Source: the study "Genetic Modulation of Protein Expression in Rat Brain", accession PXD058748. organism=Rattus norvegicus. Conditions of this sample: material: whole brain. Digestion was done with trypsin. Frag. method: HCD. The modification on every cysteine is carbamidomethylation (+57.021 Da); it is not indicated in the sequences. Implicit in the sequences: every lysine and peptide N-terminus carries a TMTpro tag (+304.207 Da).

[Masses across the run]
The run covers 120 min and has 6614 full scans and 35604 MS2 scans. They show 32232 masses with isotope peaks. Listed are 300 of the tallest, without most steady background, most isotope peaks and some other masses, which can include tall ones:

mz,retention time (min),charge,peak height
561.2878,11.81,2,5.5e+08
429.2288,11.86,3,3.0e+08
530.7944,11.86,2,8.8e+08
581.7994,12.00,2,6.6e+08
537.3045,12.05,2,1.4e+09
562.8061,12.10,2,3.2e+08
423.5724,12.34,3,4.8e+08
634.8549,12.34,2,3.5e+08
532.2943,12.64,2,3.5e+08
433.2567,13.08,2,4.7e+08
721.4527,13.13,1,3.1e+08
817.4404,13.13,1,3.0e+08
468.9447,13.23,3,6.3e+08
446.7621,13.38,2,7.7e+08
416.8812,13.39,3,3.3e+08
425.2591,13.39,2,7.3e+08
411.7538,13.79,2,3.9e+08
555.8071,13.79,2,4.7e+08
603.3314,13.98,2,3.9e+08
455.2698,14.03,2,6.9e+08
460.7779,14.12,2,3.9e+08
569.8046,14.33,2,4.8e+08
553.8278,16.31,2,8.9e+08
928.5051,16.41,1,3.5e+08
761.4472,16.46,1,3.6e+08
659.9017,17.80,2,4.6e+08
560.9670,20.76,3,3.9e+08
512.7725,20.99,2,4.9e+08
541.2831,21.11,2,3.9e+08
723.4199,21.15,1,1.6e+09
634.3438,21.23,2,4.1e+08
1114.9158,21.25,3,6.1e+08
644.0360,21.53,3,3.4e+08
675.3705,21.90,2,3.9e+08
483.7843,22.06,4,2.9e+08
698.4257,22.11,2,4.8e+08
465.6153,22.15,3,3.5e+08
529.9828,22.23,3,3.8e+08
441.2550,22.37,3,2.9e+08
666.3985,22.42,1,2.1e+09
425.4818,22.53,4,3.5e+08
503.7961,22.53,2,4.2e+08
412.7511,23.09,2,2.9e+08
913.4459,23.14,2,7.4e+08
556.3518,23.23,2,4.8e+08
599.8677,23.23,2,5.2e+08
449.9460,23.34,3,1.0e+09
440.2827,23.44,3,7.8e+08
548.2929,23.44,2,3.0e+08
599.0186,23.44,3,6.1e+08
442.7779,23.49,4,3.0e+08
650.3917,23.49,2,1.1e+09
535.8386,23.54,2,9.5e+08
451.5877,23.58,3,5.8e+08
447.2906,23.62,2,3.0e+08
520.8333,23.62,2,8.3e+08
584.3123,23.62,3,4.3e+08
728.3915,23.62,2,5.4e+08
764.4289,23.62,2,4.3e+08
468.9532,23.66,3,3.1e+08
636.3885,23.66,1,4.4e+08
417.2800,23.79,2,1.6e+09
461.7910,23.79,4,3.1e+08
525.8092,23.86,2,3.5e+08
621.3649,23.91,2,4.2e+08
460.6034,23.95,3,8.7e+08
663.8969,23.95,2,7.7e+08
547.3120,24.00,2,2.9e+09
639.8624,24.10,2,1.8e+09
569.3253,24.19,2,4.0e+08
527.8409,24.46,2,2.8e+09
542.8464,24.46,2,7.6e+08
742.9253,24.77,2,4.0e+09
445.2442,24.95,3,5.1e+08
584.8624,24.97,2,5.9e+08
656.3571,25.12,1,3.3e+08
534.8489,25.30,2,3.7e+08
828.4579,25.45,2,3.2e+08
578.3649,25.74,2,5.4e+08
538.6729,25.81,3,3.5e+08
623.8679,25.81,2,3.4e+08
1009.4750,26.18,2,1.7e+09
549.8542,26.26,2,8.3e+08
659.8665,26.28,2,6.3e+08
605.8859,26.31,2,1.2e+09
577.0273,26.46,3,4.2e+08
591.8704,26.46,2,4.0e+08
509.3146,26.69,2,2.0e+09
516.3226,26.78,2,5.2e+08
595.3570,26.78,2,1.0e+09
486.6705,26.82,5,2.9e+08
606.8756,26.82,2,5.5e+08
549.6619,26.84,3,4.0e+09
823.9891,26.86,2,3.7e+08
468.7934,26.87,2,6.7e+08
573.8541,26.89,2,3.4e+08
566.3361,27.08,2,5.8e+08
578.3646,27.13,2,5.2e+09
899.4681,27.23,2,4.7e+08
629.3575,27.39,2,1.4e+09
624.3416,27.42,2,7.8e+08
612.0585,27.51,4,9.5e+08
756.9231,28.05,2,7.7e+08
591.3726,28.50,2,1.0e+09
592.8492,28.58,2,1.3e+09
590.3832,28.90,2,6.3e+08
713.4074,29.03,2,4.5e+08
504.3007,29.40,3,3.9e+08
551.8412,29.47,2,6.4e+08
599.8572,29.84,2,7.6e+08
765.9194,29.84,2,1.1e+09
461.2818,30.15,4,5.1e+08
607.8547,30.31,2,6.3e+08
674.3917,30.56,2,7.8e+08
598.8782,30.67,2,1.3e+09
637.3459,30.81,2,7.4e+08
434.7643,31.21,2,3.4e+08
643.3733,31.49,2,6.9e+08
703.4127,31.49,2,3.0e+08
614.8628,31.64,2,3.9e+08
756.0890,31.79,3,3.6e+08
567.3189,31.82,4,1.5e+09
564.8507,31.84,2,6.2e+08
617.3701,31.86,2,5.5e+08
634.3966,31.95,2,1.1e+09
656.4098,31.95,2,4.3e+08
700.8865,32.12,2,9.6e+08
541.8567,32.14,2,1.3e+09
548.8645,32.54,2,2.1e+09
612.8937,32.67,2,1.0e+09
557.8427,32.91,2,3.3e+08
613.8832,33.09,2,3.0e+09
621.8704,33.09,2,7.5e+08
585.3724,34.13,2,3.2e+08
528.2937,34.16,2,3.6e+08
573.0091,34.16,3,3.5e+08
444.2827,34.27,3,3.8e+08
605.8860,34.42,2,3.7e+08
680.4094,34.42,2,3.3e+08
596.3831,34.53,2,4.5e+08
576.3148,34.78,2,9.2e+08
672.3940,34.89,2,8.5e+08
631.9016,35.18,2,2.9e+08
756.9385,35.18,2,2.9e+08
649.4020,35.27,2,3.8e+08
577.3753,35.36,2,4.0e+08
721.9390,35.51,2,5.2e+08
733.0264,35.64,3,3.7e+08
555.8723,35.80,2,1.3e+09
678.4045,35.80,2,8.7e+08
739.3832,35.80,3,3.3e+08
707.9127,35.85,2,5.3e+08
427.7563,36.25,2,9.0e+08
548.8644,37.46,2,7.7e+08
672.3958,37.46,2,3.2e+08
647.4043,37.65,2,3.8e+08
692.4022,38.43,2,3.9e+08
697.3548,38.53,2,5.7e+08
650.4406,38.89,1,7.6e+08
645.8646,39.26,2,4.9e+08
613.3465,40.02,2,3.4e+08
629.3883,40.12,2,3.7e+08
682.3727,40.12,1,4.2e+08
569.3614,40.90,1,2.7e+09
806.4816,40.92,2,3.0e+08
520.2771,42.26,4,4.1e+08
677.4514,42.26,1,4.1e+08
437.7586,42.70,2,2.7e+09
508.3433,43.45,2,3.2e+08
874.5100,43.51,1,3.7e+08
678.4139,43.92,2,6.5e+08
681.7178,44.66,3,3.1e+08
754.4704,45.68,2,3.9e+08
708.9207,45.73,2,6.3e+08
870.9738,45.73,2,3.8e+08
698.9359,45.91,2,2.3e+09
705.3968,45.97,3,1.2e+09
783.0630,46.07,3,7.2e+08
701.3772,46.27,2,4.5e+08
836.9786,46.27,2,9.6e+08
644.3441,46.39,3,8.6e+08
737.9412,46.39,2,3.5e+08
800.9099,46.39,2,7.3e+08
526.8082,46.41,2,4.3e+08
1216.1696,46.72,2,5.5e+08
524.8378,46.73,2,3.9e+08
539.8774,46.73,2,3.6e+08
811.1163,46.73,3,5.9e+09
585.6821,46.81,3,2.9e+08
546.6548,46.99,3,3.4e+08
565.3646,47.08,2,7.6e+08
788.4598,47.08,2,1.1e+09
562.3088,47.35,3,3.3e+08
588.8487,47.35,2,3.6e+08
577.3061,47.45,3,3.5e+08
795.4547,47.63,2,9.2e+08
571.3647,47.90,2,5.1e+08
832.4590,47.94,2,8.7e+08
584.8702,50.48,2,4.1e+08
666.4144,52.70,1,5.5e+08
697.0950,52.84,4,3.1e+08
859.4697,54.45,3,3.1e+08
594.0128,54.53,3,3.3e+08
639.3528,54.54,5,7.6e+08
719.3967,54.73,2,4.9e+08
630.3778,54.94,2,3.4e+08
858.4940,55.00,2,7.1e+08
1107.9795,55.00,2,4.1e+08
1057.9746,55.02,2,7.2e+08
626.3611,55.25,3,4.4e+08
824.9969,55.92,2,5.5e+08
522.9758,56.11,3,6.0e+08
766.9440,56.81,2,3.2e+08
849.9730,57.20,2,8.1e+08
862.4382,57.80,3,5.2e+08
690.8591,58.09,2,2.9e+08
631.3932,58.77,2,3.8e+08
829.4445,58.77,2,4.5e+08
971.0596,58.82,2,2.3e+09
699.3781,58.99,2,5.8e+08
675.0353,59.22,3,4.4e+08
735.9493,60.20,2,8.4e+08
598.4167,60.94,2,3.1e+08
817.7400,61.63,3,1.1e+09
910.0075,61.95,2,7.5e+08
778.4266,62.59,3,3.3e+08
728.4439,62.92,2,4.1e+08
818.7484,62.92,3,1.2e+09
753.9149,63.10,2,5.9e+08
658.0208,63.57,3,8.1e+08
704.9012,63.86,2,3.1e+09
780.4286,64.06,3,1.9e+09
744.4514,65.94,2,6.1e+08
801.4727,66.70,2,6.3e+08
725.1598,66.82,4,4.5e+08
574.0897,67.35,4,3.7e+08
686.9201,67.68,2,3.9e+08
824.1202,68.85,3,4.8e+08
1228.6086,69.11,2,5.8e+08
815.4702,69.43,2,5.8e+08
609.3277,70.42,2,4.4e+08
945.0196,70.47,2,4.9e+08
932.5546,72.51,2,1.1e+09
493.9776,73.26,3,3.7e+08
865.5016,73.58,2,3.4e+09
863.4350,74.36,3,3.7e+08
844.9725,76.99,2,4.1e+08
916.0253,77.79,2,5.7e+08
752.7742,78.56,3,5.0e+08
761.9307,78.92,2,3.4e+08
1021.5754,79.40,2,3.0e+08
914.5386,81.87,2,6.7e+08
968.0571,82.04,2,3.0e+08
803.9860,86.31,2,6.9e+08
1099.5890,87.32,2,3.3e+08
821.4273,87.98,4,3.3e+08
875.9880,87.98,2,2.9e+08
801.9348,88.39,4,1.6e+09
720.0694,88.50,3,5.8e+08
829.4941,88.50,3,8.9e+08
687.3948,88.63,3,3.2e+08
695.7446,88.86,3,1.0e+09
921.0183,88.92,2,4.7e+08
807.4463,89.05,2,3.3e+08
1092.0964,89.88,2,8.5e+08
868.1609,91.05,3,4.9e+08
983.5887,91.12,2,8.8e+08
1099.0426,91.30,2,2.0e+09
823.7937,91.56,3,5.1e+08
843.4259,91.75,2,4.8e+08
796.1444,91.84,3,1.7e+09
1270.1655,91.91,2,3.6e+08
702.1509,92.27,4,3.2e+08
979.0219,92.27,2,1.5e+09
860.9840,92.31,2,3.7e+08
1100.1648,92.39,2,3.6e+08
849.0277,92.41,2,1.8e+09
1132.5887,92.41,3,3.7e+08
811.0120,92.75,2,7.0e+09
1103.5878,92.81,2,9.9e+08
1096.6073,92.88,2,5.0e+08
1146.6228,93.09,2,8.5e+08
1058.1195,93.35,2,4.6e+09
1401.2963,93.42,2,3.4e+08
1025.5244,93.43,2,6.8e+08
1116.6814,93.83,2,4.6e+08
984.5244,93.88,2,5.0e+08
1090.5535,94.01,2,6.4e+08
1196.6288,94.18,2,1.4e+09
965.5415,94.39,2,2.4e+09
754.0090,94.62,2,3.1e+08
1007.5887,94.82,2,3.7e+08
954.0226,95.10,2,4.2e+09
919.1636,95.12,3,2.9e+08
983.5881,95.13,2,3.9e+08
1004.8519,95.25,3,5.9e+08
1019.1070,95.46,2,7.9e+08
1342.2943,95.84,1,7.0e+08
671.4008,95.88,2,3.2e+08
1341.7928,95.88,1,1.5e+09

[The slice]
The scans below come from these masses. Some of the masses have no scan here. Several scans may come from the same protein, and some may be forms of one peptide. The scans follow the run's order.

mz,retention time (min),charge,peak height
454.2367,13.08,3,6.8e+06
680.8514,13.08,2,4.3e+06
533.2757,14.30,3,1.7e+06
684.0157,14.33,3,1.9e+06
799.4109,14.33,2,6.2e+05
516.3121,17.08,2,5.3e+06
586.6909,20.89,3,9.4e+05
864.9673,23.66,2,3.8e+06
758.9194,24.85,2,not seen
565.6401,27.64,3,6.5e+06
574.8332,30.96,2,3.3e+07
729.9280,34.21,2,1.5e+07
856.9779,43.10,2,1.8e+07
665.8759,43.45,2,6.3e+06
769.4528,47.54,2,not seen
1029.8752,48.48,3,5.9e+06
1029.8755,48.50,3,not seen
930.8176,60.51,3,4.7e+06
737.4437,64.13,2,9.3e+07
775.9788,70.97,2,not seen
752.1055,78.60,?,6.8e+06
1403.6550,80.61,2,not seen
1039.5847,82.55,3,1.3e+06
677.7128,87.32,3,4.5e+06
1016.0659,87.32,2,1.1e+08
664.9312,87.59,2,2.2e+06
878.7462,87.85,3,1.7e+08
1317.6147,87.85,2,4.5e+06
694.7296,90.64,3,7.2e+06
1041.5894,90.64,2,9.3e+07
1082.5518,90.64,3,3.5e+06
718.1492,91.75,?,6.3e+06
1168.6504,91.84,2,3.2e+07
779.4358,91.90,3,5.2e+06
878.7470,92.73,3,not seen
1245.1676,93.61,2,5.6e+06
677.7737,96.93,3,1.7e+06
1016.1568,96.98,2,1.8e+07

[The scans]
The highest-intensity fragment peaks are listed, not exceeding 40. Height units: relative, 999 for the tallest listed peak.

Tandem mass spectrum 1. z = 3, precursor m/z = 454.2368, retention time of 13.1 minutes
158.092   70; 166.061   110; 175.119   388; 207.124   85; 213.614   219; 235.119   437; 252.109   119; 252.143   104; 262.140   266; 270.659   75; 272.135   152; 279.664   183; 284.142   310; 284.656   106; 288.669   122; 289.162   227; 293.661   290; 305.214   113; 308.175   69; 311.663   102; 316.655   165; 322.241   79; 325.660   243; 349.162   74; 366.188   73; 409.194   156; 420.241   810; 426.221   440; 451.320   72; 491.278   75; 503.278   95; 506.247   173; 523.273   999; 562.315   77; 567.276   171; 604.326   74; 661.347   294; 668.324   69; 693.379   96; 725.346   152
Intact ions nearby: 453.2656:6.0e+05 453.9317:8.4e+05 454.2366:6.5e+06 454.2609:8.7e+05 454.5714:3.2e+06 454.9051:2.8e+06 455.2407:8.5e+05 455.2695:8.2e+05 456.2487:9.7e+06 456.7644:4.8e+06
Putative IDs:
1. DM[Oxidation]TGLPHNR, probability 99%
From: Arf-GAP domain and FG repeat-containing protein 1 (Agfg1, Q4KLH5)
Assignments: y4+ = 523.273, b1+ = 420.241, y3+ = 426.221, int. PH = 235.119, y1+ = 175.119, b4-CH4SO+ = 661.347, y4++ = 262.140, y2+ = 289.162, y3++ = 213.614, y4-NH3+ = 506.247, b2+ = 567.276, y3-NH3+ = 409.194, y2-NH3+ = 272.135, b4+ = 725.346, int. HN = 252.109, intact tag = 305.214, y6+ = 693.379, b2-CH4SO+ = 503.278, int. PH-CO = 207.124, int. PHN = 349.162, b3-CH4SO+ = 604.326, y1-NH3+ = 158.092, b3+ = 668.324

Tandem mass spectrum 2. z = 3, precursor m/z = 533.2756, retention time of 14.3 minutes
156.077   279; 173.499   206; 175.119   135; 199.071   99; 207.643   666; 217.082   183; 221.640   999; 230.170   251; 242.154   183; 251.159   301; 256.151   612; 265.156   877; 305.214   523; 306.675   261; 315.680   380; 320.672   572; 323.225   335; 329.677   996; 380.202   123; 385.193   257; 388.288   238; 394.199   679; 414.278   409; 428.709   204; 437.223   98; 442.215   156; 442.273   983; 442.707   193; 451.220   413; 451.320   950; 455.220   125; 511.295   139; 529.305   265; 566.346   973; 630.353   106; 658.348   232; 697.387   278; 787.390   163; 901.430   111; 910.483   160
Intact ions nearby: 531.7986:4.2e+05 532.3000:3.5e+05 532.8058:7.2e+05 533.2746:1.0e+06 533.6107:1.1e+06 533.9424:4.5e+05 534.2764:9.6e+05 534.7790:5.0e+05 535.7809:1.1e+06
Putative IDs:
1. HSEENMDK, probability 99%
From: High affinity choline transporter 1 (Slc5a7, Q9JMD7)
Assignments: b1++ = 221.640, b3++ = 329.677, b1+ = 442.273, y2+ = 566.346, y1+ = 451.320, b2++ = 265.156, b4++ = 394.199, b2-H2O++ = 256.151, b3-H2O++ = 320.672, intact tag = 305.214, b5++ = 451.220, a1+ = 414.278, y3+ = 697.387, b2+ = 529.305, b4-H2O++ = 385.193, b3+ = 658.348, b5-NH3++ = 442.707, int. SE = 217.082, b4+ = 787.390, b5-H2O++ = 442.215, b2-H2O+ = 511.295, b5+ = 901.430, a3+ = 630.353, int. SE-H2O = 199.071

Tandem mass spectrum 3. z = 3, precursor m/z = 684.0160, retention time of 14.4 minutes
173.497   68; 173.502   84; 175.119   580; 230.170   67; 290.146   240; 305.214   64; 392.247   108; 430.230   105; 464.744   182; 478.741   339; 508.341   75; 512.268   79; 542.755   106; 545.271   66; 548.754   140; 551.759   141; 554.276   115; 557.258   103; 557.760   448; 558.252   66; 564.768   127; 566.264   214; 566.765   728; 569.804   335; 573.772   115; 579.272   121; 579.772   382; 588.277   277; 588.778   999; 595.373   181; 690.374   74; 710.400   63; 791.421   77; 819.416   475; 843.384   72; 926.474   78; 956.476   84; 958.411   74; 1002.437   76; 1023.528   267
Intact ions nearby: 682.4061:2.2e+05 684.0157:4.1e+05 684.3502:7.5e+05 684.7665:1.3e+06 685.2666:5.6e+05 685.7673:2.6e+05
Putative IDs:
1. SPSGGEHAPSEDSGK, probability 99%
From: Myotubularin related protein 7 (Mtmr7, A0A8I6GGY0)
Assignments: b6+ = 819.416, b7++ = 478.741, y7+ = 1023.528, y3+ = 595.373, b1+ = 392.247, b7+ = 956.476, y7++ = 512.268, y6+ = 926.474, a6+ = 791.421, y2+ = 508.341, b5+ = 690.374, intact tag = 305.214, y4+ = 710.400

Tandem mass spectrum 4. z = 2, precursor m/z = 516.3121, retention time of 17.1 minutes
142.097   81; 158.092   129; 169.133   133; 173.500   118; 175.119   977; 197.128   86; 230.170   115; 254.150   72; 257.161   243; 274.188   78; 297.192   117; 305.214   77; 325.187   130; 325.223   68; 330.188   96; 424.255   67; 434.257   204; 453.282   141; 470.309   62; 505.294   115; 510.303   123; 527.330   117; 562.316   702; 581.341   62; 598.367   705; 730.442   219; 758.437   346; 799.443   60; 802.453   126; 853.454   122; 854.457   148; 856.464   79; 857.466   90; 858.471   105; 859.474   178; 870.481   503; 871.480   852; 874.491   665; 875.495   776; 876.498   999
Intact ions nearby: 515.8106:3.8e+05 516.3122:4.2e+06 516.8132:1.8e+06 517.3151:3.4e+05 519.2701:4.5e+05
Putative IDs:
1. EAGPVVR, probability 99%
From: Disks large homolog 3 (Dlg3, Q62936)
Assignments: y1+ = 175.119, y6+ = 598.367, b3+ = 562.316, b5+ = 758.437, y2-NH3+ = 257.161, a5+ = 730.442, b1+ = 434.257, y4-NH3+ = 453.282, int. AGPV = 325.187, y1-NH3+ = 158.092, y5-NH3+ = 510.303, y5+ = 527.330, b2+ = 505.294, y2+ = 274.188, intact tag = 305.214, int. GPV = 254.150, y6-NH3+ = 581.341, y4+ = 470.309

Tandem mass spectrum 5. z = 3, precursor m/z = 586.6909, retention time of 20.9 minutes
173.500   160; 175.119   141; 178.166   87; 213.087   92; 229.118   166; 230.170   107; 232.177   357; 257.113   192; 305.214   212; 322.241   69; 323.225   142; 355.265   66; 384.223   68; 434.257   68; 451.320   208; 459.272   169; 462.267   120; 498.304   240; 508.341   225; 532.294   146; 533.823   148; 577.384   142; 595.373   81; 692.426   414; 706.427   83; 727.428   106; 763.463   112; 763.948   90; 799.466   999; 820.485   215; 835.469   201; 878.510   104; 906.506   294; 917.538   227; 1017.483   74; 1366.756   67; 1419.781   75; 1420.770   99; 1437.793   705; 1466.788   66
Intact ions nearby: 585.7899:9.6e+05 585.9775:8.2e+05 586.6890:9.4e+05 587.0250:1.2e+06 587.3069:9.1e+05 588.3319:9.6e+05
Putative IDs:
1. KEEAPSGK, probability 98%
From: Myosin-4 (Myh4, Q29RW1)
Assignments: y4+ = 692.426, b3++ = 498.304, y2+ = 508.341, intact tag = 305.214, y1+ = 451.320, b4++ = 533.823, y5+ = 763.463, y3+ = 595.373

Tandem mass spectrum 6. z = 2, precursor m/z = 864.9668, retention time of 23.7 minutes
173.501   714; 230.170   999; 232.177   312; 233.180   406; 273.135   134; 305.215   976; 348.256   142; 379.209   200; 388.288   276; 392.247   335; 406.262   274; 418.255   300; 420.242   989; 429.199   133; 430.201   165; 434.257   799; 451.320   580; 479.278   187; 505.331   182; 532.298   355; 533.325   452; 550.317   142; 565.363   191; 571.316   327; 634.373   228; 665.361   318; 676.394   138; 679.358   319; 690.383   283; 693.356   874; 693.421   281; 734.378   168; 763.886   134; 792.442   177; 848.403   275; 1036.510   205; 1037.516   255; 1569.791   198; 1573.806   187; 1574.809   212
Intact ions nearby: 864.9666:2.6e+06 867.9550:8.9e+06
Putative IDs:
1. SSAELEDQNK, probability 99%
From: Microtubule crosslinking factor 2 (Mtcl2, A0A8I5ZZ05)
Assignments: intact tag = 305.215, y1+ = 451.320, b1+ = 392.247, b4+ = 679.358, y3+ = 693.421, b7+ iso1 = 1037.516, b7+ = 1036.510, y2+ = 565.363, b2+ = 479.278, b5+ = 792.442, b3+ = 550.317, y3-NH3+ = 676.394

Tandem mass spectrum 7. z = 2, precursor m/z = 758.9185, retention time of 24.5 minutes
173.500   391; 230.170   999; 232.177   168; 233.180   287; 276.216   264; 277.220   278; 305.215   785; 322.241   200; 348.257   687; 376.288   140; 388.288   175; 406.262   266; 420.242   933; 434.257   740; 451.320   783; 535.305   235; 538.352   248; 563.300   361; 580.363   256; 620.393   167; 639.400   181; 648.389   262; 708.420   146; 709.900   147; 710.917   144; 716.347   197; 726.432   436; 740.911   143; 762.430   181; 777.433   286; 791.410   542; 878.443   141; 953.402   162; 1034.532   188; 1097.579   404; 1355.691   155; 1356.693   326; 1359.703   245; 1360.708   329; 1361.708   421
Putative IDs:
1. EELDSTSK, probability 99%
From: PHD finger protein 3 (Phf3, D3ZKI5)
Assignments: intact tag = 305.215, y1+ = 451.320, b1+ = 434.257, b4+ = 791.410, y4+ = 726.432, b2+ = 563.300, a1+ = 406.262, a3+ = 648.389, y2+ = 538.352, a2+ = 535.305, y3+ = 639.400, y4-H2O+ = 708.420, b5+ = 878.443

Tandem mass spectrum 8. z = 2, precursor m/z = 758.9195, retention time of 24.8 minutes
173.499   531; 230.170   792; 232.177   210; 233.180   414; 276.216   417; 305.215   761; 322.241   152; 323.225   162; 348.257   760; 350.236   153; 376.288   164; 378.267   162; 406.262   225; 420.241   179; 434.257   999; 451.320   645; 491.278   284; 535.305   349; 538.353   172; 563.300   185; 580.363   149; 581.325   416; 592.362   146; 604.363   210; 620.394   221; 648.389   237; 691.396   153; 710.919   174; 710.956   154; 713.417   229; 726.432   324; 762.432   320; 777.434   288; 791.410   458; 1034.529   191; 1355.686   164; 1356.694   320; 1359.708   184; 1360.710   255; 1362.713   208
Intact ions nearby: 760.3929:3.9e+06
The same precursor as scan 7 and at about the same time. Shared peaks include scan 7's b1+, b2+, b4+, y1+, y2+ and y4+.
Putative IDs:
1. EELDSTSK, probability 98%
From: PHD finger protein 3 (Phf3, D3ZKI5)
Assignments: b1+ = 434.257, intact tag = 305.215, y1+ = 451.320, b4+ = 791.410, a2+ = 535.305, y4+ = 726.432, a3+ = 648.389, a1+ = 406.262, b2+ = 563.300, y2+ = 538.353

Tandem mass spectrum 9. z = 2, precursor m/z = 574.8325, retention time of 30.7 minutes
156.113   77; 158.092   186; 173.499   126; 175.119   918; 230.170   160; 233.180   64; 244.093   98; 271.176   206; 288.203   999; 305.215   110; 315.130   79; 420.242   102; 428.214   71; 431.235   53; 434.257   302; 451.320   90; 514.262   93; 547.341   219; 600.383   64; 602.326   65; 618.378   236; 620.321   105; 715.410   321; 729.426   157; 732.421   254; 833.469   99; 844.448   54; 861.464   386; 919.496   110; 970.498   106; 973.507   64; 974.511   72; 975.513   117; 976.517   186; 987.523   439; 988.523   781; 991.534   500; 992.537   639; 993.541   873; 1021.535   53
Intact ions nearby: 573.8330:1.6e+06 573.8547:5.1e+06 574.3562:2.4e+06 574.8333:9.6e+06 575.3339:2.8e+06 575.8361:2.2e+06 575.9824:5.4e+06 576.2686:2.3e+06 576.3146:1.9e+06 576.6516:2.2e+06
Putative IDs:
1. ELANEIR, probability 90%
From: Rho GTPase-activating protein 5 (Arhgap5, A6HBI5)
Assignments: y2+ = 288.203, y1+ = 175.119, b5+ = 861.464, y6+ = 715.410, b1+ = 434.257, b4+ = 732.421, b3+ = 618.378, b2+ = 547.341, y2-NH3+ = 271.176, y1-NH3+ = 158.092, intact tag = 305.215, a5+ = 833.469, int. NE = 244.093, y4-NH3+ = 514.262, int. ANE = 315.130, int. LANE = 428.214, y5+ = 602.326

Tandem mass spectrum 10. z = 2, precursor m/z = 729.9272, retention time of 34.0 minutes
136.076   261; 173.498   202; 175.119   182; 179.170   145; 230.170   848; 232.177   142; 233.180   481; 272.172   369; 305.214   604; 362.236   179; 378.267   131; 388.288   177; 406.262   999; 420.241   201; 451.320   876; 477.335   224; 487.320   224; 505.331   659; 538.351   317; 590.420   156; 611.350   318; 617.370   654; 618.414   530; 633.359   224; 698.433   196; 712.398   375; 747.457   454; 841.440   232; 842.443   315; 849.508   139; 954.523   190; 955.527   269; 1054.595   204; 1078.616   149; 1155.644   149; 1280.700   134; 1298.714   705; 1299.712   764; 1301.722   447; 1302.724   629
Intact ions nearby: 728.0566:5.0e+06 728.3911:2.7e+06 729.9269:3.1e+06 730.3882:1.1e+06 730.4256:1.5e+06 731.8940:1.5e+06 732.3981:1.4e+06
Putative IDs:
1. TVIETCK, probability 99%
From: Sterol-4-alpha-carboxylate 3-dehydrogenase, decarboxylating (Nsdhl, Q5PPL3)
Assignments: b1+ = 406.262, y1+ = 451.320, b2+ = 505.331, intact tag = 305.214, b3+ = 618.414, b4+ = 747.457, y3+ = 712.398, y2+ = 611.350, y4+ = 841.440, b2-H2O+ = 487.320, a2+ = 477.335, y5+ = 954.523, a3+ = 590.420, a1+ = 378.267

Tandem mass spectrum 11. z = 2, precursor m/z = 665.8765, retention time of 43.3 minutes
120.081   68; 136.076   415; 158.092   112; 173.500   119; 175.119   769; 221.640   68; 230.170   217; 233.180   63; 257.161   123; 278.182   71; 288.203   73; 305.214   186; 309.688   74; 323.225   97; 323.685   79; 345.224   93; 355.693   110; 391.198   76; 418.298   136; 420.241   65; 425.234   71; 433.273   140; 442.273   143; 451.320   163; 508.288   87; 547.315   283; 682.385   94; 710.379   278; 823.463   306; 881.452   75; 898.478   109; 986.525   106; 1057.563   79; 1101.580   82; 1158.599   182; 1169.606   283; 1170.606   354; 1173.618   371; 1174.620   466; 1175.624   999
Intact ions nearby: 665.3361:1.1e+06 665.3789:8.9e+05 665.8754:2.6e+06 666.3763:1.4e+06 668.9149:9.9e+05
Putative IDs:
1. QNYLYAVR, probability 99%
From: NADH dehydrogenase [ubiquinone] 1 subunit C2 (Ndufc2, A6I691)
Assignments: y1+ = 175.119, Y immonium = 136.076, b4+ = 823.463, b2+ = 547.315, b3+ = 710.379, intact tag = 305.214, b1+ = 433.273, y2-NH3+ = 257.161, y1-NH3+ = 158.092, y7+ = 898.478, b5+ = 986.525, a3+ = 682.385, y3+ = 345.224, y4+ = 508.288, b6+ = 1057.563, int. NYL = 391.198, y7-NH3+ = 881.452

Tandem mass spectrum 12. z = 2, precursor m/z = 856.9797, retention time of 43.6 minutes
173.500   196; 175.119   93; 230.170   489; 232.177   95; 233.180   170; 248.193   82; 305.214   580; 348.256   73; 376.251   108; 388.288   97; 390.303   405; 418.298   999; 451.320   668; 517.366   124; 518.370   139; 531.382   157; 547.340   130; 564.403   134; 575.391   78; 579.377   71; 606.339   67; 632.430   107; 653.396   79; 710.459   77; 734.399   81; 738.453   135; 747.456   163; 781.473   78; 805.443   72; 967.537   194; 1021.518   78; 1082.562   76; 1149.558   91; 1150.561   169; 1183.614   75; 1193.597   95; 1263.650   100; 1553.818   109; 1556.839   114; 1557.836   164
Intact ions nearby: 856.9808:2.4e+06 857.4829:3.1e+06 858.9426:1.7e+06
Putative IDs:
1. LEQESEEIK, probability 95%
From: PHD finger protein 3 (Phf3, D3ZKI5)
Assignments: b1+ = 418.298, y1+ = 451.320, intact tag = 305.214, a1+ = 390.303, y2+ = 564.403, b2+ = 547.340, b7+ = 1149.558

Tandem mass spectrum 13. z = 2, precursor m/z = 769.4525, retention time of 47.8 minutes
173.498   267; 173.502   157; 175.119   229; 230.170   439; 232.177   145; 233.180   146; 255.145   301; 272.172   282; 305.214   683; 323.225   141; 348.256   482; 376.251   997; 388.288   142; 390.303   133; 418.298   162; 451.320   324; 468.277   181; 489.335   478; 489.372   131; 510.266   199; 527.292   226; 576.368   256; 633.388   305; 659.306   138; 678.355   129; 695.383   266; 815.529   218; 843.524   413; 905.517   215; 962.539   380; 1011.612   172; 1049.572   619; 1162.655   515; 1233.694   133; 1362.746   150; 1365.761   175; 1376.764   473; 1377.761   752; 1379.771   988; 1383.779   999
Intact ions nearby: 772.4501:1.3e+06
Putative IDs:
1. AISGPLPAPASPR, probability 99%
From: WAS/WASL-interacting protein family member 3 (Wipf3, Q9Z0G8)
Assignments: b1+ = 376.251, intact tag = 305.214, y11+ = 1049.572, y12+ = 1162.655, a1+ = 348.256, b2+ = 489.335, b6+ = 843.524, y10+ = 962.539, b4+ = 633.388, y2-NH3+ = 255.145, y2+ = 272.172, y7+ = 695.383, b3+ = 576.368, y1+ = 175.119, y5+ = 527.292, a6+ = 815.529, y9+ = 905.517, y5-NH3+ = 510.266, b8+ = 1011.612, y7-NH3+ = 678.355

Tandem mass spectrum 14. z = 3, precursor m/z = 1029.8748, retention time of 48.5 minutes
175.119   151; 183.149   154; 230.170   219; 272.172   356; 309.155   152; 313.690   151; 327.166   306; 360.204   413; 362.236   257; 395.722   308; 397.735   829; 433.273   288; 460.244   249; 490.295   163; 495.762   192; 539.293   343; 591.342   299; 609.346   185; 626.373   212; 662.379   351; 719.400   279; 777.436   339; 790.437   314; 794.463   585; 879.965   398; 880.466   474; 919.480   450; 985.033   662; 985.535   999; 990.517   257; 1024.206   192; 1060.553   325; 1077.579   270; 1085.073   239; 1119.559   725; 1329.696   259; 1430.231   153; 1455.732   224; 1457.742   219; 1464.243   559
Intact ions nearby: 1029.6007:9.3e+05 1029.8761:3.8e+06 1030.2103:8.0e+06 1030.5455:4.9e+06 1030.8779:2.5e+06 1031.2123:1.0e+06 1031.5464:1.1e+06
Putative IDs:
1. GAGTAGAEAEPLPTQLNGAPGEPAPTRPR, probability 99%
From: Alpha-2A adrenergic receptor (Adra2a, P22909)
Assignments: y19++ iso1 = 985.535, y7++ = 397.735, b10+ = 1119.559, y19++ = 985.033, y7+ = 794.463, y17++ iso1 = 880.466, b8+ = 919.480, y17++ = 879.965, y2+ = 272.172, b5+ = 662.379, y10++ = 539.293, y7-NH3+ = 777.436, y10-NH3+ = 1060.553, b7+ = 790.437, int. PTQ = 327.166, b4+ = 591.342, b2+ = 433.273, b6+ = 719.400, y10+ = 1077.579, b12+ = 1329.696, b9+ = 990.517, b1+ = 362.236, y21++ = 1085.073, y5+ = 626.373, precursor-NH3+++ = 1024.206, y5-NH3+ = 609.346, b3+ = 490.295, int. PTQ-H2O = 309.155, y1+ = 175.119, y5++ = 313.690

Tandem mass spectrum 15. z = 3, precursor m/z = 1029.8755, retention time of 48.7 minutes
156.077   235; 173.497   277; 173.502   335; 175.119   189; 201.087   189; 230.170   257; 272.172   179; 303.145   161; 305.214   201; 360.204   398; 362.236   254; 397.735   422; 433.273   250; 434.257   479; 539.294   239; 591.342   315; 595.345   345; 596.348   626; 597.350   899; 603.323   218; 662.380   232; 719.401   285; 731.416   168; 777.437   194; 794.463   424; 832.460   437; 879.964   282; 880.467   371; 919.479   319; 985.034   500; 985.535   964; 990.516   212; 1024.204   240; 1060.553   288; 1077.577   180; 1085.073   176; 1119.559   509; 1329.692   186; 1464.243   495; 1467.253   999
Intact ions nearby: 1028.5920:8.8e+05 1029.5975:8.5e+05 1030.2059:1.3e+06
The same precursor as scan 14 and at about the same time. Recurring here: that scan's y2+, y7+, y7++, y10+, y10++, y17++, y19++ and y21++.
Putative IDs:
1. GAGTAGAEAEPLPTQLNGAPGEPAPTRPR, probability 99%
From: Alpha-2A adrenergic receptor (Adra2a, P22909)
Assignments: y19++ iso1 = 985.535, b10+ = 1119.559, y19++ = 985.034, y7+ = 794.463, y7++ = 397.735, y17++ iso1 = 880.467, b8+ = 919.479, b4+ = 591.342, y10-NH3+ = 1060.553, b6+ = 719.401, y17++ = 879.964, b1+ = 362.236, b2+ = 433.273, precursor-NH3+++ = 1024.204, y10++ = 539.294, b5+ = 662.380, y12++ = 603.323, b9+ = 990.516, intact tag = 305.214, y7-NH3+ = 777.437, int. AE = 201.087, y1+ = 175.119, b12+ = 1329.692, y10+ = 1077.577, y2+ = 272.172, y21++ = 1085.073

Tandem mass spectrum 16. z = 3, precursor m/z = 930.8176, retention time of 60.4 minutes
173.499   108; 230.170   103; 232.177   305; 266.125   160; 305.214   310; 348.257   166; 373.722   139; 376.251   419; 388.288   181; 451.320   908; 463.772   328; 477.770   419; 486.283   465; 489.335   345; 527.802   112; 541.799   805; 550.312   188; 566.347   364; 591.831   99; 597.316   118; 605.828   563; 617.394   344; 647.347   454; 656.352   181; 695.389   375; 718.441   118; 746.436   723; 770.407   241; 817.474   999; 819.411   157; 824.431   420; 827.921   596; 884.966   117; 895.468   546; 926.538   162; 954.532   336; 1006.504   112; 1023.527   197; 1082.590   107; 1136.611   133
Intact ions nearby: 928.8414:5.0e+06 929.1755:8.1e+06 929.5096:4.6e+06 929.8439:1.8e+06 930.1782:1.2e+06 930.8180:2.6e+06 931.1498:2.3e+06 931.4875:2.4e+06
Putative IDs:
1. ALQEAHQQTLDDLQAEEDK, probability 99%
From: Myosin-4 (Myh4, Q29RW1) (or a close relative)
Assignments: b5+ = 817.474, y1+ = 451.320, b7++ = 541.799, b4+ = 746.436, b12++ = 827.921, b8++ = 605.828, y5+ = 895.468, b9-H2O++ = 647.347, y4+ = 824.431, b6++ = 477.770, b1+ = 376.251, y3+ = 695.389, y2+ = 566.347, b2+ = 489.335, b3+ = 617.394, b6+ = 954.532, intact tag = 305.214, b11++ = 770.407, y6+ = 1023.527, b9++ = 656.352, a1+ = 348.257, a6+ = 926.538, int. HQ = 266.125, b12-NH3++ = 819.411, y7+ = 1136.611, b8-NH3++ = 597.316, a4+ = 718.441, y6-NH3+ = 1006.504, b7+ = 1082.590

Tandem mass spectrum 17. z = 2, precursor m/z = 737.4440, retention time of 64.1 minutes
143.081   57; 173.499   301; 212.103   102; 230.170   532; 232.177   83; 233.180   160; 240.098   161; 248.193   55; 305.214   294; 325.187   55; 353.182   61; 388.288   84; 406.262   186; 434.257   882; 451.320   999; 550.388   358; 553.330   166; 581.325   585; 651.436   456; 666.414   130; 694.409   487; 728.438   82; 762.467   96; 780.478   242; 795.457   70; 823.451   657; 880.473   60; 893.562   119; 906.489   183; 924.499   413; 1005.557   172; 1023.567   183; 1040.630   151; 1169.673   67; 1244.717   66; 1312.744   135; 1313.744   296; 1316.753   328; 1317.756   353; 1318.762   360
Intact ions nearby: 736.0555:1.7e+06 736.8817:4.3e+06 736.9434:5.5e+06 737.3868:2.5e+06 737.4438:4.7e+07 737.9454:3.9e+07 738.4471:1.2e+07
Putative IDs:
1. EFLETVK, probability 99%
From: Core histone macro-H2A (Macroh2a2, B1WC28)
Assignments: y1+ = 451.320, b1+ = 434.257, b4+ = 823.451, b2+ = 581.325, b3+ = 694.409, y3+ = 651.436, b5+ = 924.499, y2+ = 550.388, intact tag = 305.214, y4+ = 780.478, a1+ = 406.262, b5-H2O+ = 906.489, b6+ = 1023.567, b6-H2O+ = 1005.557, a2+ = 553.330, y6+ = 1040.630, a3+ = 666.414, y5+ = 893.562, y4-H2O+ = 762.467, precursor-H2O++ = 728.438, a4+ = 795.457

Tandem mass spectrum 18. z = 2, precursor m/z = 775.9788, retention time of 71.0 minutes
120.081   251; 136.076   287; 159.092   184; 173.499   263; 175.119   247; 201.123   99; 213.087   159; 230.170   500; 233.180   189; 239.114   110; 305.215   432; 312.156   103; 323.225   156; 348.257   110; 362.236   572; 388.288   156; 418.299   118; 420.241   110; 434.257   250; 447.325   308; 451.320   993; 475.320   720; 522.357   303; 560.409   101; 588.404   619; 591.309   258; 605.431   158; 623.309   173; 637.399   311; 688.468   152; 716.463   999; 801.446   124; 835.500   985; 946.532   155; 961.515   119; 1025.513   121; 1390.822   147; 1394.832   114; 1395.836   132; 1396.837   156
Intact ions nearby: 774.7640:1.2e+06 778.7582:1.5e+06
Putative IDs:
1. GILQPTWK, probability 99%
From: Phosphatidate cytidylyltransferase 1 (Cds1, O35052)
Assignments: b4+ = 716.463, y1+ = 451.320, y4+ = 835.500, b2+ = 475.320, b3+ = 588.404, b1+ = 362.236, intact tag = 305.215, y2+ = 637.399, a2+ = 447.325, W immonium = 159.092, y5-NH3+ = 946.532, a4+ = 688.468, a3+ = 560.409

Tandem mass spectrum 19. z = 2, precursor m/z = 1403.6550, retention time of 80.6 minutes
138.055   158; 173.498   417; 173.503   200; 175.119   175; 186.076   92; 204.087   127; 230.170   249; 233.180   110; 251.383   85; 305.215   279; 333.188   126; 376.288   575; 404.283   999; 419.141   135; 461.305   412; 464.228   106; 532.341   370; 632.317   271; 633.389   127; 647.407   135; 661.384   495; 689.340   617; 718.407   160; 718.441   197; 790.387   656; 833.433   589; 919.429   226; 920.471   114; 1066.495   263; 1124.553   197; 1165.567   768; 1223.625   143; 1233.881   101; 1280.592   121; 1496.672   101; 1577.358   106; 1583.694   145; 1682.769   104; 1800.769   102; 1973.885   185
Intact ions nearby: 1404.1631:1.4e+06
Putative IDs:
1. VGAEGDSGFVSSEDVFETGPAMASR, probability 99%
From: RCG62174, isoform CRA_b (rCG_62174, A6HBE8)
Assignments: b1+ = 404.283, y11+ = 1165.567, y8+ = 790.387, y7+ = 689.340, b6+ = 833.433, a1+ = 376.288, b4+ = 661.384, b2+ = 461.305, b3+ = 532.341, intact tag = 305.215, y6+ = 632.317, y10+ = 1066.495, y9+ = 919.429, b9+ = 1124.553, y19+ = 1973.885, y1+ = 175.119, b5+ = 718.407, y15+ = 1583.694, b10+ = 1223.625, int. SSED = 419.141, a4+ = 633.389, y3+ = 333.188, y12+ = 1280.592, b7+ = 920.471, y4+ = 464.228, y16+ = 1682.769, y14+ = 1496.672

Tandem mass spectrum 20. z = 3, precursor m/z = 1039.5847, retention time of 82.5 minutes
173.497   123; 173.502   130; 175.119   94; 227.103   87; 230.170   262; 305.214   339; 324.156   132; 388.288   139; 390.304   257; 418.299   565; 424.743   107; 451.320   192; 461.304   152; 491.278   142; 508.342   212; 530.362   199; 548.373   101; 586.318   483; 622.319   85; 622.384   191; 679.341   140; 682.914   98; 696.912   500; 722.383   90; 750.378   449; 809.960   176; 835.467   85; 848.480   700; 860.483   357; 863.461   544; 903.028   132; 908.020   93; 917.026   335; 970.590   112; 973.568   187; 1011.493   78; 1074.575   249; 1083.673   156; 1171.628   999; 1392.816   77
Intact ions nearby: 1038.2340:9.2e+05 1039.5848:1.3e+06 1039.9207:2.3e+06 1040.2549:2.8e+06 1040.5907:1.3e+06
Putative IDs:
1. GEMGALPKPETILPPEPENGK, probability 99%
From: STE20-like serine/threonine-protein kinase (Slk, O08815)
Assignments: y8+ = 1171.628, y5+ = 848.480, b6+ = 863.461, b8++ = 696.912, y8++ = 586.318, b5+ = 750.378, b11++ = 860.483, intact tag = 305.214, b12++ = 917.026, y7+ = 1074.575, y2+ = 508.342, int. PK = 530.362, y1+ = 451.320, y3+ = 622.384, b13++ = 973.568, b10++ = 809.960, b2+ = 491.278, b4+ = 679.341, int. PPE = 324.156, int. PKPETI = 970.590, y5++ = 424.743, b12-H2O++ = 908.020, a5+ = 722.383, int. PE = 227.103, b3+ = 622.319, a6+ = 835.467, b8+ = 1392.816

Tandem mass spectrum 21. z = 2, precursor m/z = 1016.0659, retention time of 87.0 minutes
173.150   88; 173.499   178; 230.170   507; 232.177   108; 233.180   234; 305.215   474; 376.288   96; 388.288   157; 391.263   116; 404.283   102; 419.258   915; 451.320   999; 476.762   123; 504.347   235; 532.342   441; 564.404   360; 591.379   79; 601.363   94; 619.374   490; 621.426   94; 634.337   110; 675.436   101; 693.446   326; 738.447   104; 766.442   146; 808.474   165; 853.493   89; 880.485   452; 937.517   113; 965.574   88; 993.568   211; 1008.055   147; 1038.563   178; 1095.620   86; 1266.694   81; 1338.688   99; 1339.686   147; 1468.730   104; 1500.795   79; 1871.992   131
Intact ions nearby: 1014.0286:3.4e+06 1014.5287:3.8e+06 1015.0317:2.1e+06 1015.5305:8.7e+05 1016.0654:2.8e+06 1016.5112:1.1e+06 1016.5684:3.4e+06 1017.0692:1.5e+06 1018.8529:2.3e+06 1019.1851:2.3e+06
Putative IDs:
1. NLSFNITEDELK, probability 99%
From: Nucleolin (Ncl, P13383)
Assignments: y1+ = 451.320, b1+ = 419.258, b3+ = 619.374, intact tag = 305.215, b5+ = 880.485, b2+ = 532.342, y2+ = 564.404, y3+ = 693.446, a2+ = 504.347, b6+ = 993.568, y6+ = 1038.563, y4+ = 808.474, b9+ iso1 = 1339.686, b4+ = 766.442, a1+ = 391.263, y5+ = 937.517, a4+ = 738.447, y3-H2O+ = 675.436, b9+ = 1338.688, b3-H2O+ = 601.363, a6+ = 965.574, a3+ = 591.379

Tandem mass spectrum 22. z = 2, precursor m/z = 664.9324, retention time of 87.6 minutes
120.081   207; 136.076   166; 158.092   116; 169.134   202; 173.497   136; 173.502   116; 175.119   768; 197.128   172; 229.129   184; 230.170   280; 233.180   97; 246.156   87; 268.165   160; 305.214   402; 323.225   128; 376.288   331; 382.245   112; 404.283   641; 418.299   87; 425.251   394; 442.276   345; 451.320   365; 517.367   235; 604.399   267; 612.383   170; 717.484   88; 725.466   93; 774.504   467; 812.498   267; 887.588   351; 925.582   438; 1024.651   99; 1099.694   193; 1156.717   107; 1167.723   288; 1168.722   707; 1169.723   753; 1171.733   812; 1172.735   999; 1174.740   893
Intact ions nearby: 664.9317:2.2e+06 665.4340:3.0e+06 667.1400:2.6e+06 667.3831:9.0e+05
Putative IDs:
1. VLSIGLPVAR, probability 99%
From: RCG59435, isoform CRA_b (Mon2, A6HQN6)
Assignments: y1+ = 175.119, b1+ = 404.283, b5+ = 774.504, y9+ = 925.582, intact tag = 305.214, y4-NH3+ = 425.251, b6+ = 887.588, y4+ = 442.276, a1+ = 376.288, y8+ = 812.498, b3+ = 604.399, b2+ = 517.367, int. PV-CO = 169.134, y2-NH3+ = 229.129, int. PV = 197.128, y6+ = 612.383, int. GLP = 268.165, y1-NH3+ = 158.092, y7+ = 725.466, b4+ = 717.484, y2+ = 246.156

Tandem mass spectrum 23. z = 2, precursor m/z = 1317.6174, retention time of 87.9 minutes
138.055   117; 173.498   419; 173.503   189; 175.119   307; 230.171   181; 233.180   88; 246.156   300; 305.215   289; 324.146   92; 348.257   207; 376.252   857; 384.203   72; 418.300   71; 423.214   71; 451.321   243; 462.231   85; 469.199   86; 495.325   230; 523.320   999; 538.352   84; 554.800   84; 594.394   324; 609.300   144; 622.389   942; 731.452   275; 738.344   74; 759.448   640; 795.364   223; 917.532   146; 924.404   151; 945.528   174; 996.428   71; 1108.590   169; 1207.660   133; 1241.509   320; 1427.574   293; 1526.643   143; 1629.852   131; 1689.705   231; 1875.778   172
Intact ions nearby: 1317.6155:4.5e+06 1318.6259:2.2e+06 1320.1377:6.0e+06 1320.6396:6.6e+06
Putative IDs:
1. AFVHWYVGEGMEEGEFSEAR, probability 99%
From: Tubulin alpha-1B chain (Tuba1b, Q6P9V9) (or a close relative)
Assignments: b2+ = 523.320, b3+ = 622.389, b1+ = 376.252, b4+ = 759.448, a3+ = 594.394, y11+ = 1241.509, y1+ = 175.119, y2+ = 246.156, y13+ = 1427.574, intact tag = 305.215, a4+ = 731.452, y15+ = 1689.705, a2+ = 495.325, y7+ = 795.364, a1+ = 348.257, b5+ = 945.528, y16+ = 1875.778, b6+ = 1108.590, y8+ = 924.404, a5+ = 917.532, y5+ = 609.300, y14+ = 1526.643, b7+ = 1207.660, int. HW = 324.146, y4+ = 462.231, y6+ = 738.344, int. FVH = 384.203, int. VHW = 423.214

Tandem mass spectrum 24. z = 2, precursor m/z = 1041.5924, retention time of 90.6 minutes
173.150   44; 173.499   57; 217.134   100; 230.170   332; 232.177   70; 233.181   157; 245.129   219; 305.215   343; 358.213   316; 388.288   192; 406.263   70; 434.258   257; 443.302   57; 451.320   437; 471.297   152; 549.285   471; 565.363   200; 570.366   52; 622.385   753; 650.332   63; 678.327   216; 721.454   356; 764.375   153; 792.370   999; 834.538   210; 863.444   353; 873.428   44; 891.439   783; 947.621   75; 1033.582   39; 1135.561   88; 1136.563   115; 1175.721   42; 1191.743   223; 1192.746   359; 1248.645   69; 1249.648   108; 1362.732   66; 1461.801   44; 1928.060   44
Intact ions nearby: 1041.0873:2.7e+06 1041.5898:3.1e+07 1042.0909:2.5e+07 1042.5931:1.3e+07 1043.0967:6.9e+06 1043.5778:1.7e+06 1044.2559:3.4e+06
Putative IDs:
1. EDENVPFLLVGNK, probability 99%
From: Ras-related protein Ral-A (Rala, P63322)
Assignments: b4+ = 792.370, b5+ = 891.439, y3+ = 622.385, b2+ = 549.285, y1+ = 451.320, y4+ = 721.454, a5+ = 863.444, intact tag = 305.215, int. PFL = 358.213, b1+ = 434.258, y8+ = 1191.743, int. PF = 245.129, b3+ = 678.327, y5+ = 834.538, y2+ = 565.363, a4+ = 764.375, int. PFLL = 471.297, b7+ iso1 = 1136.563, int. PF-CO = 217.134, b7+ = 1135.561, y6+ = 947.621, a1+ = 406.263, b8+ = 1248.645, a3+ = 650.332, int. PFLLV = 570.366, b5-H2O+ = 873.428

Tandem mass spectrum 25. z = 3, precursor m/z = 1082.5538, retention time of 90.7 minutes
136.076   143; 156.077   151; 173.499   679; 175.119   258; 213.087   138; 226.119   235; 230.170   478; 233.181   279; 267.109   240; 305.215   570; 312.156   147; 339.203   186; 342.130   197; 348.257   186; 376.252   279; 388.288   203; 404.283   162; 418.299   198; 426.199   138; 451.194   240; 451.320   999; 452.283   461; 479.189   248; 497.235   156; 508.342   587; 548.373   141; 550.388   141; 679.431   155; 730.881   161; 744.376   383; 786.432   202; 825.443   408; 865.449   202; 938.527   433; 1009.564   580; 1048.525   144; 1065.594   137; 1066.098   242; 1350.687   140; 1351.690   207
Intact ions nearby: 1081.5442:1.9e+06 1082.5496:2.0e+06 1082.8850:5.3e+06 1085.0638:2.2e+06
Putative IDs:
1. FTGTNIAPDEHIQPQLMFDYDGK, probability 90%
From: Pre-mRNA-splicing factor SLU7 (Slu7, Q80ZG5)
Assignments: y1+ = 451.320, y2+ = 508.342, b7+ = 1009.564, intact tag = 305.215, b1+ = 452.283, b6+ = 938.527, b5+ = 825.443, b11++ = 744.376, int. PDEH = 479.189, b10+ iso1 = 1351.690, y4+ = 786.432, int. PDE = 342.130, int. IQP = 339.203, y6+ = 1048.525, Y immonium = 136.076, b10+ = 1350.687

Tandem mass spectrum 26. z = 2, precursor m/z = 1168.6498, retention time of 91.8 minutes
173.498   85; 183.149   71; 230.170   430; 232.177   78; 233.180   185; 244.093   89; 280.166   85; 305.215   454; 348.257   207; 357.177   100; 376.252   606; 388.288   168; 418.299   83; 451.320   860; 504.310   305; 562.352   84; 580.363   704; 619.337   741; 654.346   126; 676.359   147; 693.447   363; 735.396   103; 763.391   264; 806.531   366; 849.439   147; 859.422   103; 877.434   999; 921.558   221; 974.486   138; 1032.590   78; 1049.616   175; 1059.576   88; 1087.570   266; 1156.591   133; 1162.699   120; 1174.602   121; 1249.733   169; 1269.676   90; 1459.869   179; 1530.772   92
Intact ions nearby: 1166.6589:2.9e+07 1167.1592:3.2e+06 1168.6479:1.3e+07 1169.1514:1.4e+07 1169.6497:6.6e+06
Putative IDs:
1. AQDGSNPLSLQDLIEK, probability 99%
From: Protein transport protein Sec31A (Sec31a, Q9Z2Q1)
Assignments: b6+ = 877.434, y1+ = 451.320, b3+ = 619.337, y2+ = 580.363, b1+ = 376.252, intact tag = 305.215, y4+ = 806.531, y3+ = 693.447, b2+ = 504.310, b8+ = 1087.570, b5+ = 763.391, y5+ = 921.558, a1+ = 348.257, y10+ = 1459.869, y6+ = 1049.616, y8+ = 1249.733, a6+ = 849.439, b4+ = 676.359, b7+ = 974.486, b9-H2O+ = 1156.591, int. PLSLQD = 654.346, b9+ = 1174.602, y7+ = 1162.699, a5+ = 735.396, b6-H2O+ = 859.422, int. LQD = 357.177, b12+ = 1530.772, b10-H2O+ = 1269.676, int. QD = 244.093, a8+ = 1059.576, y2-H2O+ = 562.352, y6-NH3+ = 1032.590

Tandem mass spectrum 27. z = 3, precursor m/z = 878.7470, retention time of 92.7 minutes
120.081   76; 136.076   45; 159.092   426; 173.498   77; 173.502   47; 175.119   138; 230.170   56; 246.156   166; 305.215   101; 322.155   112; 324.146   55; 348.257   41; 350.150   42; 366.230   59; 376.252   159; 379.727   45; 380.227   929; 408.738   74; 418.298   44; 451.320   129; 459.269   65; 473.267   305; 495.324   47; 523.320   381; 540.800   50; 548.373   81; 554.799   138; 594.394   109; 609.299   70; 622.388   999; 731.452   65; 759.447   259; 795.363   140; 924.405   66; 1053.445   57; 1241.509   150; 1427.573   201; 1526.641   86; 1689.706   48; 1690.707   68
Same neutral mass as scan 23, in a different charge state, but 5 min later. Recurring here: that scan's y2+, y5+, y7+, y8+, y11+, y13+, y14+ and y15+.
Putative IDs:
1. AFVHWYVGEGMEEGEFSEAR, probability 99%
From: Tubulin alpha-1B chain (Tuba1b, Q6P9V9) (or a close relative)
Assignments: b3+ = 622.388, b4++ = 380.227, W immonium = 159.092, b2+ = 523.320, b5++ = 473.267, b4+ = 759.447, y13+ = 1427.573, y2+ = 246.156, b1+ = 376.252, y11+ = 1241.509, y7+ = 795.363, y1+ = 175.119, b6++ = 554.799, int. WY-CO = 322.155, a3+ = 594.394, intact tag = 305.215, y14+ = 1526.641, F immonium = 120.081, y5+ = 609.299, y15+ iso1 = 1690.707, y8+ = 924.405, a4+ = 731.452, y9+ = 1053.445, int. HW = 324.146, y15+ = 1689.706, a2+ = 495.324, Y immonium = 136.076, int. WY = 350.150, a1+ = 348.257

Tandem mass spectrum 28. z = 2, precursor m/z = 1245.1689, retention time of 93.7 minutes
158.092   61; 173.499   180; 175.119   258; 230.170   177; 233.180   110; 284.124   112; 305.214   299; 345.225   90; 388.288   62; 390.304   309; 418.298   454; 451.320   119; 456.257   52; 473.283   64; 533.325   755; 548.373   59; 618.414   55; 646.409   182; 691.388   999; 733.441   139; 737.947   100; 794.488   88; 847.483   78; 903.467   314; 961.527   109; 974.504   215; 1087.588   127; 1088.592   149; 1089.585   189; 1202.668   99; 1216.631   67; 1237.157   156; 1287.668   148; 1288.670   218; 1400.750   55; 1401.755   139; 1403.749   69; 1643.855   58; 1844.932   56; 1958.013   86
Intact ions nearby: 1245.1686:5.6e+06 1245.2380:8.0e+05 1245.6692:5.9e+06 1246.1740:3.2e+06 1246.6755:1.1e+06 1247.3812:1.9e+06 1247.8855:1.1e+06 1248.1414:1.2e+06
Putative IDs:
1. IDLSNNQIAEIAPDAFQGLR, probability 99%
From: Slit homolog 1 protein (Slit1, O88279)
Assignments: y6+ = 691.388, b2+ = 533.325, b1+ = 418.298, y8+ = 903.467, a1+ = 390.304, intact tag = 305.214, y1+ = 175.119, y12+ iso1 = 1288.670, y9+ = 974.504, b7+ = 1089.585, b3+ = 646.409, y10+ iso1 = 1088.592, y12+ = 1287.668, b4+ = 733.441, y10+ = 1087.588, int. APD = 284.124, b6+ = 961.527, b8+ = 1202.668, y3+ = 345.225, b5+ = 847.483, y11+ = 1216.631, y4+ = 473.283, y1-NH3+ = 158.092, y13+ = 1400.750, a3+ = 618.414, y4-NH3+ = 456.257

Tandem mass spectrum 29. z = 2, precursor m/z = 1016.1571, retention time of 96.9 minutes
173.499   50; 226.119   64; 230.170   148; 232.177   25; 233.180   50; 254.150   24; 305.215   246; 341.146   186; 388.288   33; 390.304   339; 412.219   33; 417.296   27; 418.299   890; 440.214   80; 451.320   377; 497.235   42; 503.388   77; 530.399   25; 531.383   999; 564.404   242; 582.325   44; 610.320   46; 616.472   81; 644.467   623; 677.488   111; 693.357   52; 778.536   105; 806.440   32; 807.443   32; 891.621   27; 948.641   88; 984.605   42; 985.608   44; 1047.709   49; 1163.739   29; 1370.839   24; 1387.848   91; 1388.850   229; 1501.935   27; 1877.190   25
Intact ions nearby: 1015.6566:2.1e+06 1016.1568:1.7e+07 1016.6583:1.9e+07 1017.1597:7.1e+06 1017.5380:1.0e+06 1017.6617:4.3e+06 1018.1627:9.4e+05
Putative IDs:
1. IIIPQDVGLTILK, probability 99%
From: Heat shock 70 kDa protein 12A (Hspa12a, A0A8I6A691)
Assignments: b2+ = 531.383, b1+ = 418.299, b3+ = 644.467, y1+ = 451.320, a1+ = 390.304, intact tag = 305.215, y2+ = 564.404, int. PQD = 341.146, y3+ = 677.488, y4+ = 778.536, y10+ = 1387.848, y6+ = 948.641, a3+ = 616.472, int. PQDV = 440.214, a2+ = 503.388, int. PQ = 226.119, y7+ = 1047.709, int. PQDVGL = 610.320, b6+ iso1 = 985.608, int. PQDVG = 497.235, b6+ = 984.605, y5+ = 891.621

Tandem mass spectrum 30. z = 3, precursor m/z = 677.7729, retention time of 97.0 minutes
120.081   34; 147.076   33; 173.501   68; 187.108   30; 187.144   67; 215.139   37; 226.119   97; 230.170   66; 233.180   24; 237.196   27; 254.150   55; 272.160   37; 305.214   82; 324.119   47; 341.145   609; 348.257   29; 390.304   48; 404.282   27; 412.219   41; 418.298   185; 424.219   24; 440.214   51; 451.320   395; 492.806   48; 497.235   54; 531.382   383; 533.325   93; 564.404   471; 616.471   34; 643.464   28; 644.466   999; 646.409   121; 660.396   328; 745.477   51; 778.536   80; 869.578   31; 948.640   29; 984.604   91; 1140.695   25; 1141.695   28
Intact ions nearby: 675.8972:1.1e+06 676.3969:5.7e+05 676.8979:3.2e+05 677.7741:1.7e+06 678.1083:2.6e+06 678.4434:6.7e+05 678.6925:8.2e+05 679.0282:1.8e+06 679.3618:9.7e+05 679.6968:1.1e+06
The same neutral mass as scan 29, in a different charge state and at about the same time. The peaks in common include that scan's b1+, b2+, b3+, b6+, y1+, y2+, y4+ and y6+.
Putative IDs:
1. IIIPQDVGLTILK, probability 99%
From: Heat shock 70 kDa protein 12A (Hspa12a, A0A8I6A691)
Assignments: b3+ = 644.466, int. PQD = 341.145, y2+ = 564.404, y1+ = 451.320, b2+ = 531.382, b1+ = 418.298, int. PQ = 226.119, b6+ = 984.604, intact tag = 305.214, y4+ = 778.536, int. LT-CO = 187.144, int. GLT-H2O = 254.150, int. PQDVG = 497.235, int. PQDV = 440.214, a1+ = 390.304, int. LT = 215.139, int. GLT = 272.160, a3+ = 616.471, b5+ = 869.578, y6+ = 948.640, b8+ iso1 = 1141.695, b8+ = 1140.695

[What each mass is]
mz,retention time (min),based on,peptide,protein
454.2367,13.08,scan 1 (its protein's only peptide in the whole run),DM[Oxidation]TGLPHNR,Agfg1 (rests on one peptide)
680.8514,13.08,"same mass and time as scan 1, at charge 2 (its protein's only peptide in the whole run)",DM[Oxidation]TGLPHNR,Agfg1 (rests on one peptide)
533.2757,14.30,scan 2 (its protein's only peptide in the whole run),HSEENMDK,Slc5a7 (rests on one peptide)
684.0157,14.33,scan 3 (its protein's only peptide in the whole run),SPSGGEHAPSEDSGK,Mtmr7 (rests on one peptide)
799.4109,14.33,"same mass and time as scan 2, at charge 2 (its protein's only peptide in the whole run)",HSEENMDK,Slc5a7 (rests on one peptide)
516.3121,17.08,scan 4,EAGPVVR,Dlg3
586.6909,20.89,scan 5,KEEAPSGK,Myh4
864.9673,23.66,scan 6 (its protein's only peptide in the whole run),SSAELEDQNK,Mtcl2 (rests on one peptide)
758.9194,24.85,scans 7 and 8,EELDSTSK,Phf3
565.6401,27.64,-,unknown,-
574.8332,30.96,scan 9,ELANEIR,Arhgap5
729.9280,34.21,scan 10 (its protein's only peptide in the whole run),TVIETCK,Nsdhl (rests on one peptide)
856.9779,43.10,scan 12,LEQESEEIK,Phf3
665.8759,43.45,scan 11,QNYLYAVR,Ndufc2
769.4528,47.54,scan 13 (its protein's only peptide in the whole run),AISGPLPAPASPR,Wipf3 (rests on one peptide)
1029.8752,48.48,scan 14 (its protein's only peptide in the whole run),GAGTAGAEAEPLPTQLNGAPGEPAPTRPR,Adra2a (rests on one peptide)
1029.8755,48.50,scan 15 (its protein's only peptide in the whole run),GAGTAGAEAEPLPTQLNGAPGEPAPTRPR,Adra2a (rests on one peptide)
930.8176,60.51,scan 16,ALQEAHQQTLDDLQAEEDK,Myh4 (or a close relative)
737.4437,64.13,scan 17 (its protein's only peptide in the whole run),EFLETVK,Macroh2a2 (rests on one peptide)
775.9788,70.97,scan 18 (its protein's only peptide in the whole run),GILQPTWK,Cds1 (rests on one peptide)
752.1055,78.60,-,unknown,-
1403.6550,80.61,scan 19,VGAEGDSGFVSSEDVFETGPAMASR,"RCG62174, isoform CRA_b (A6HBE8)"
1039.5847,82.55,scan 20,GEMGALPKPETILPPEPENGK,Slk
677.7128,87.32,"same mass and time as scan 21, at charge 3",NLSFNITEDELK,Ncl
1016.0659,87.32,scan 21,NLSFNITEDELK,Ncl
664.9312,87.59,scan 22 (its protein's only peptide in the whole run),VLSIGLPVAR,Mon2 (rests on one peptide)
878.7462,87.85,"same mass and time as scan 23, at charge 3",AFVHWYVGEGMEEGEFSEAR,Tuba1b (or a close relative)
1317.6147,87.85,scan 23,AFVHWYVGEGMEEGEFSEAR,Tuba1b (or a close relative)
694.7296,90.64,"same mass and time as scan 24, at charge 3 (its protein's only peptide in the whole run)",EDENVPFLLVGNK,Rala (rests on one peptide)
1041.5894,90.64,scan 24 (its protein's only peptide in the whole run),EDENVPFLLVGNK,Rala (rests on one peptide)
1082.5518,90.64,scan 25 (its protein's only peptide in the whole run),FTGTNIAPDEHIQPQLMFDYDGK,Slu7 (rests on one peptide)
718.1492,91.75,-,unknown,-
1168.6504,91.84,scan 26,AQDGSNPLSLQDLIEK,Sec31a
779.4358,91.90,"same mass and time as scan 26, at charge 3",AQDGSNPLSLQDLIEK,Sec31a
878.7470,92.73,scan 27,AFVHWYVGEGMEEGEFSEAR,Tuba1b (or a close relative)
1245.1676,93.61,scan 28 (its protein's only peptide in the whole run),IDLSNNQIAEIAPDAFQGLR,Slit1 (rests on one peptide)
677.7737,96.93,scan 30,IIIPQDVGLTILK,Hspa12a
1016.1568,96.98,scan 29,IIIPQDVGLTILK,Hspa12a

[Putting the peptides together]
- Scans 5 and 16: 2 peptides of Myosin-4 (Myh4, Q29RW1). These scans cover residues 207-214 and 1002-1020 of its 1939 residues. 1 of the peptides could also come from a close relative.
- Scans 7, 8 and 12: 2 peptides of PHD finger protein 3 (Phf3, D3ZKI5). These scans cover residues 315-323 and 1080-1087 of its 2020 residues.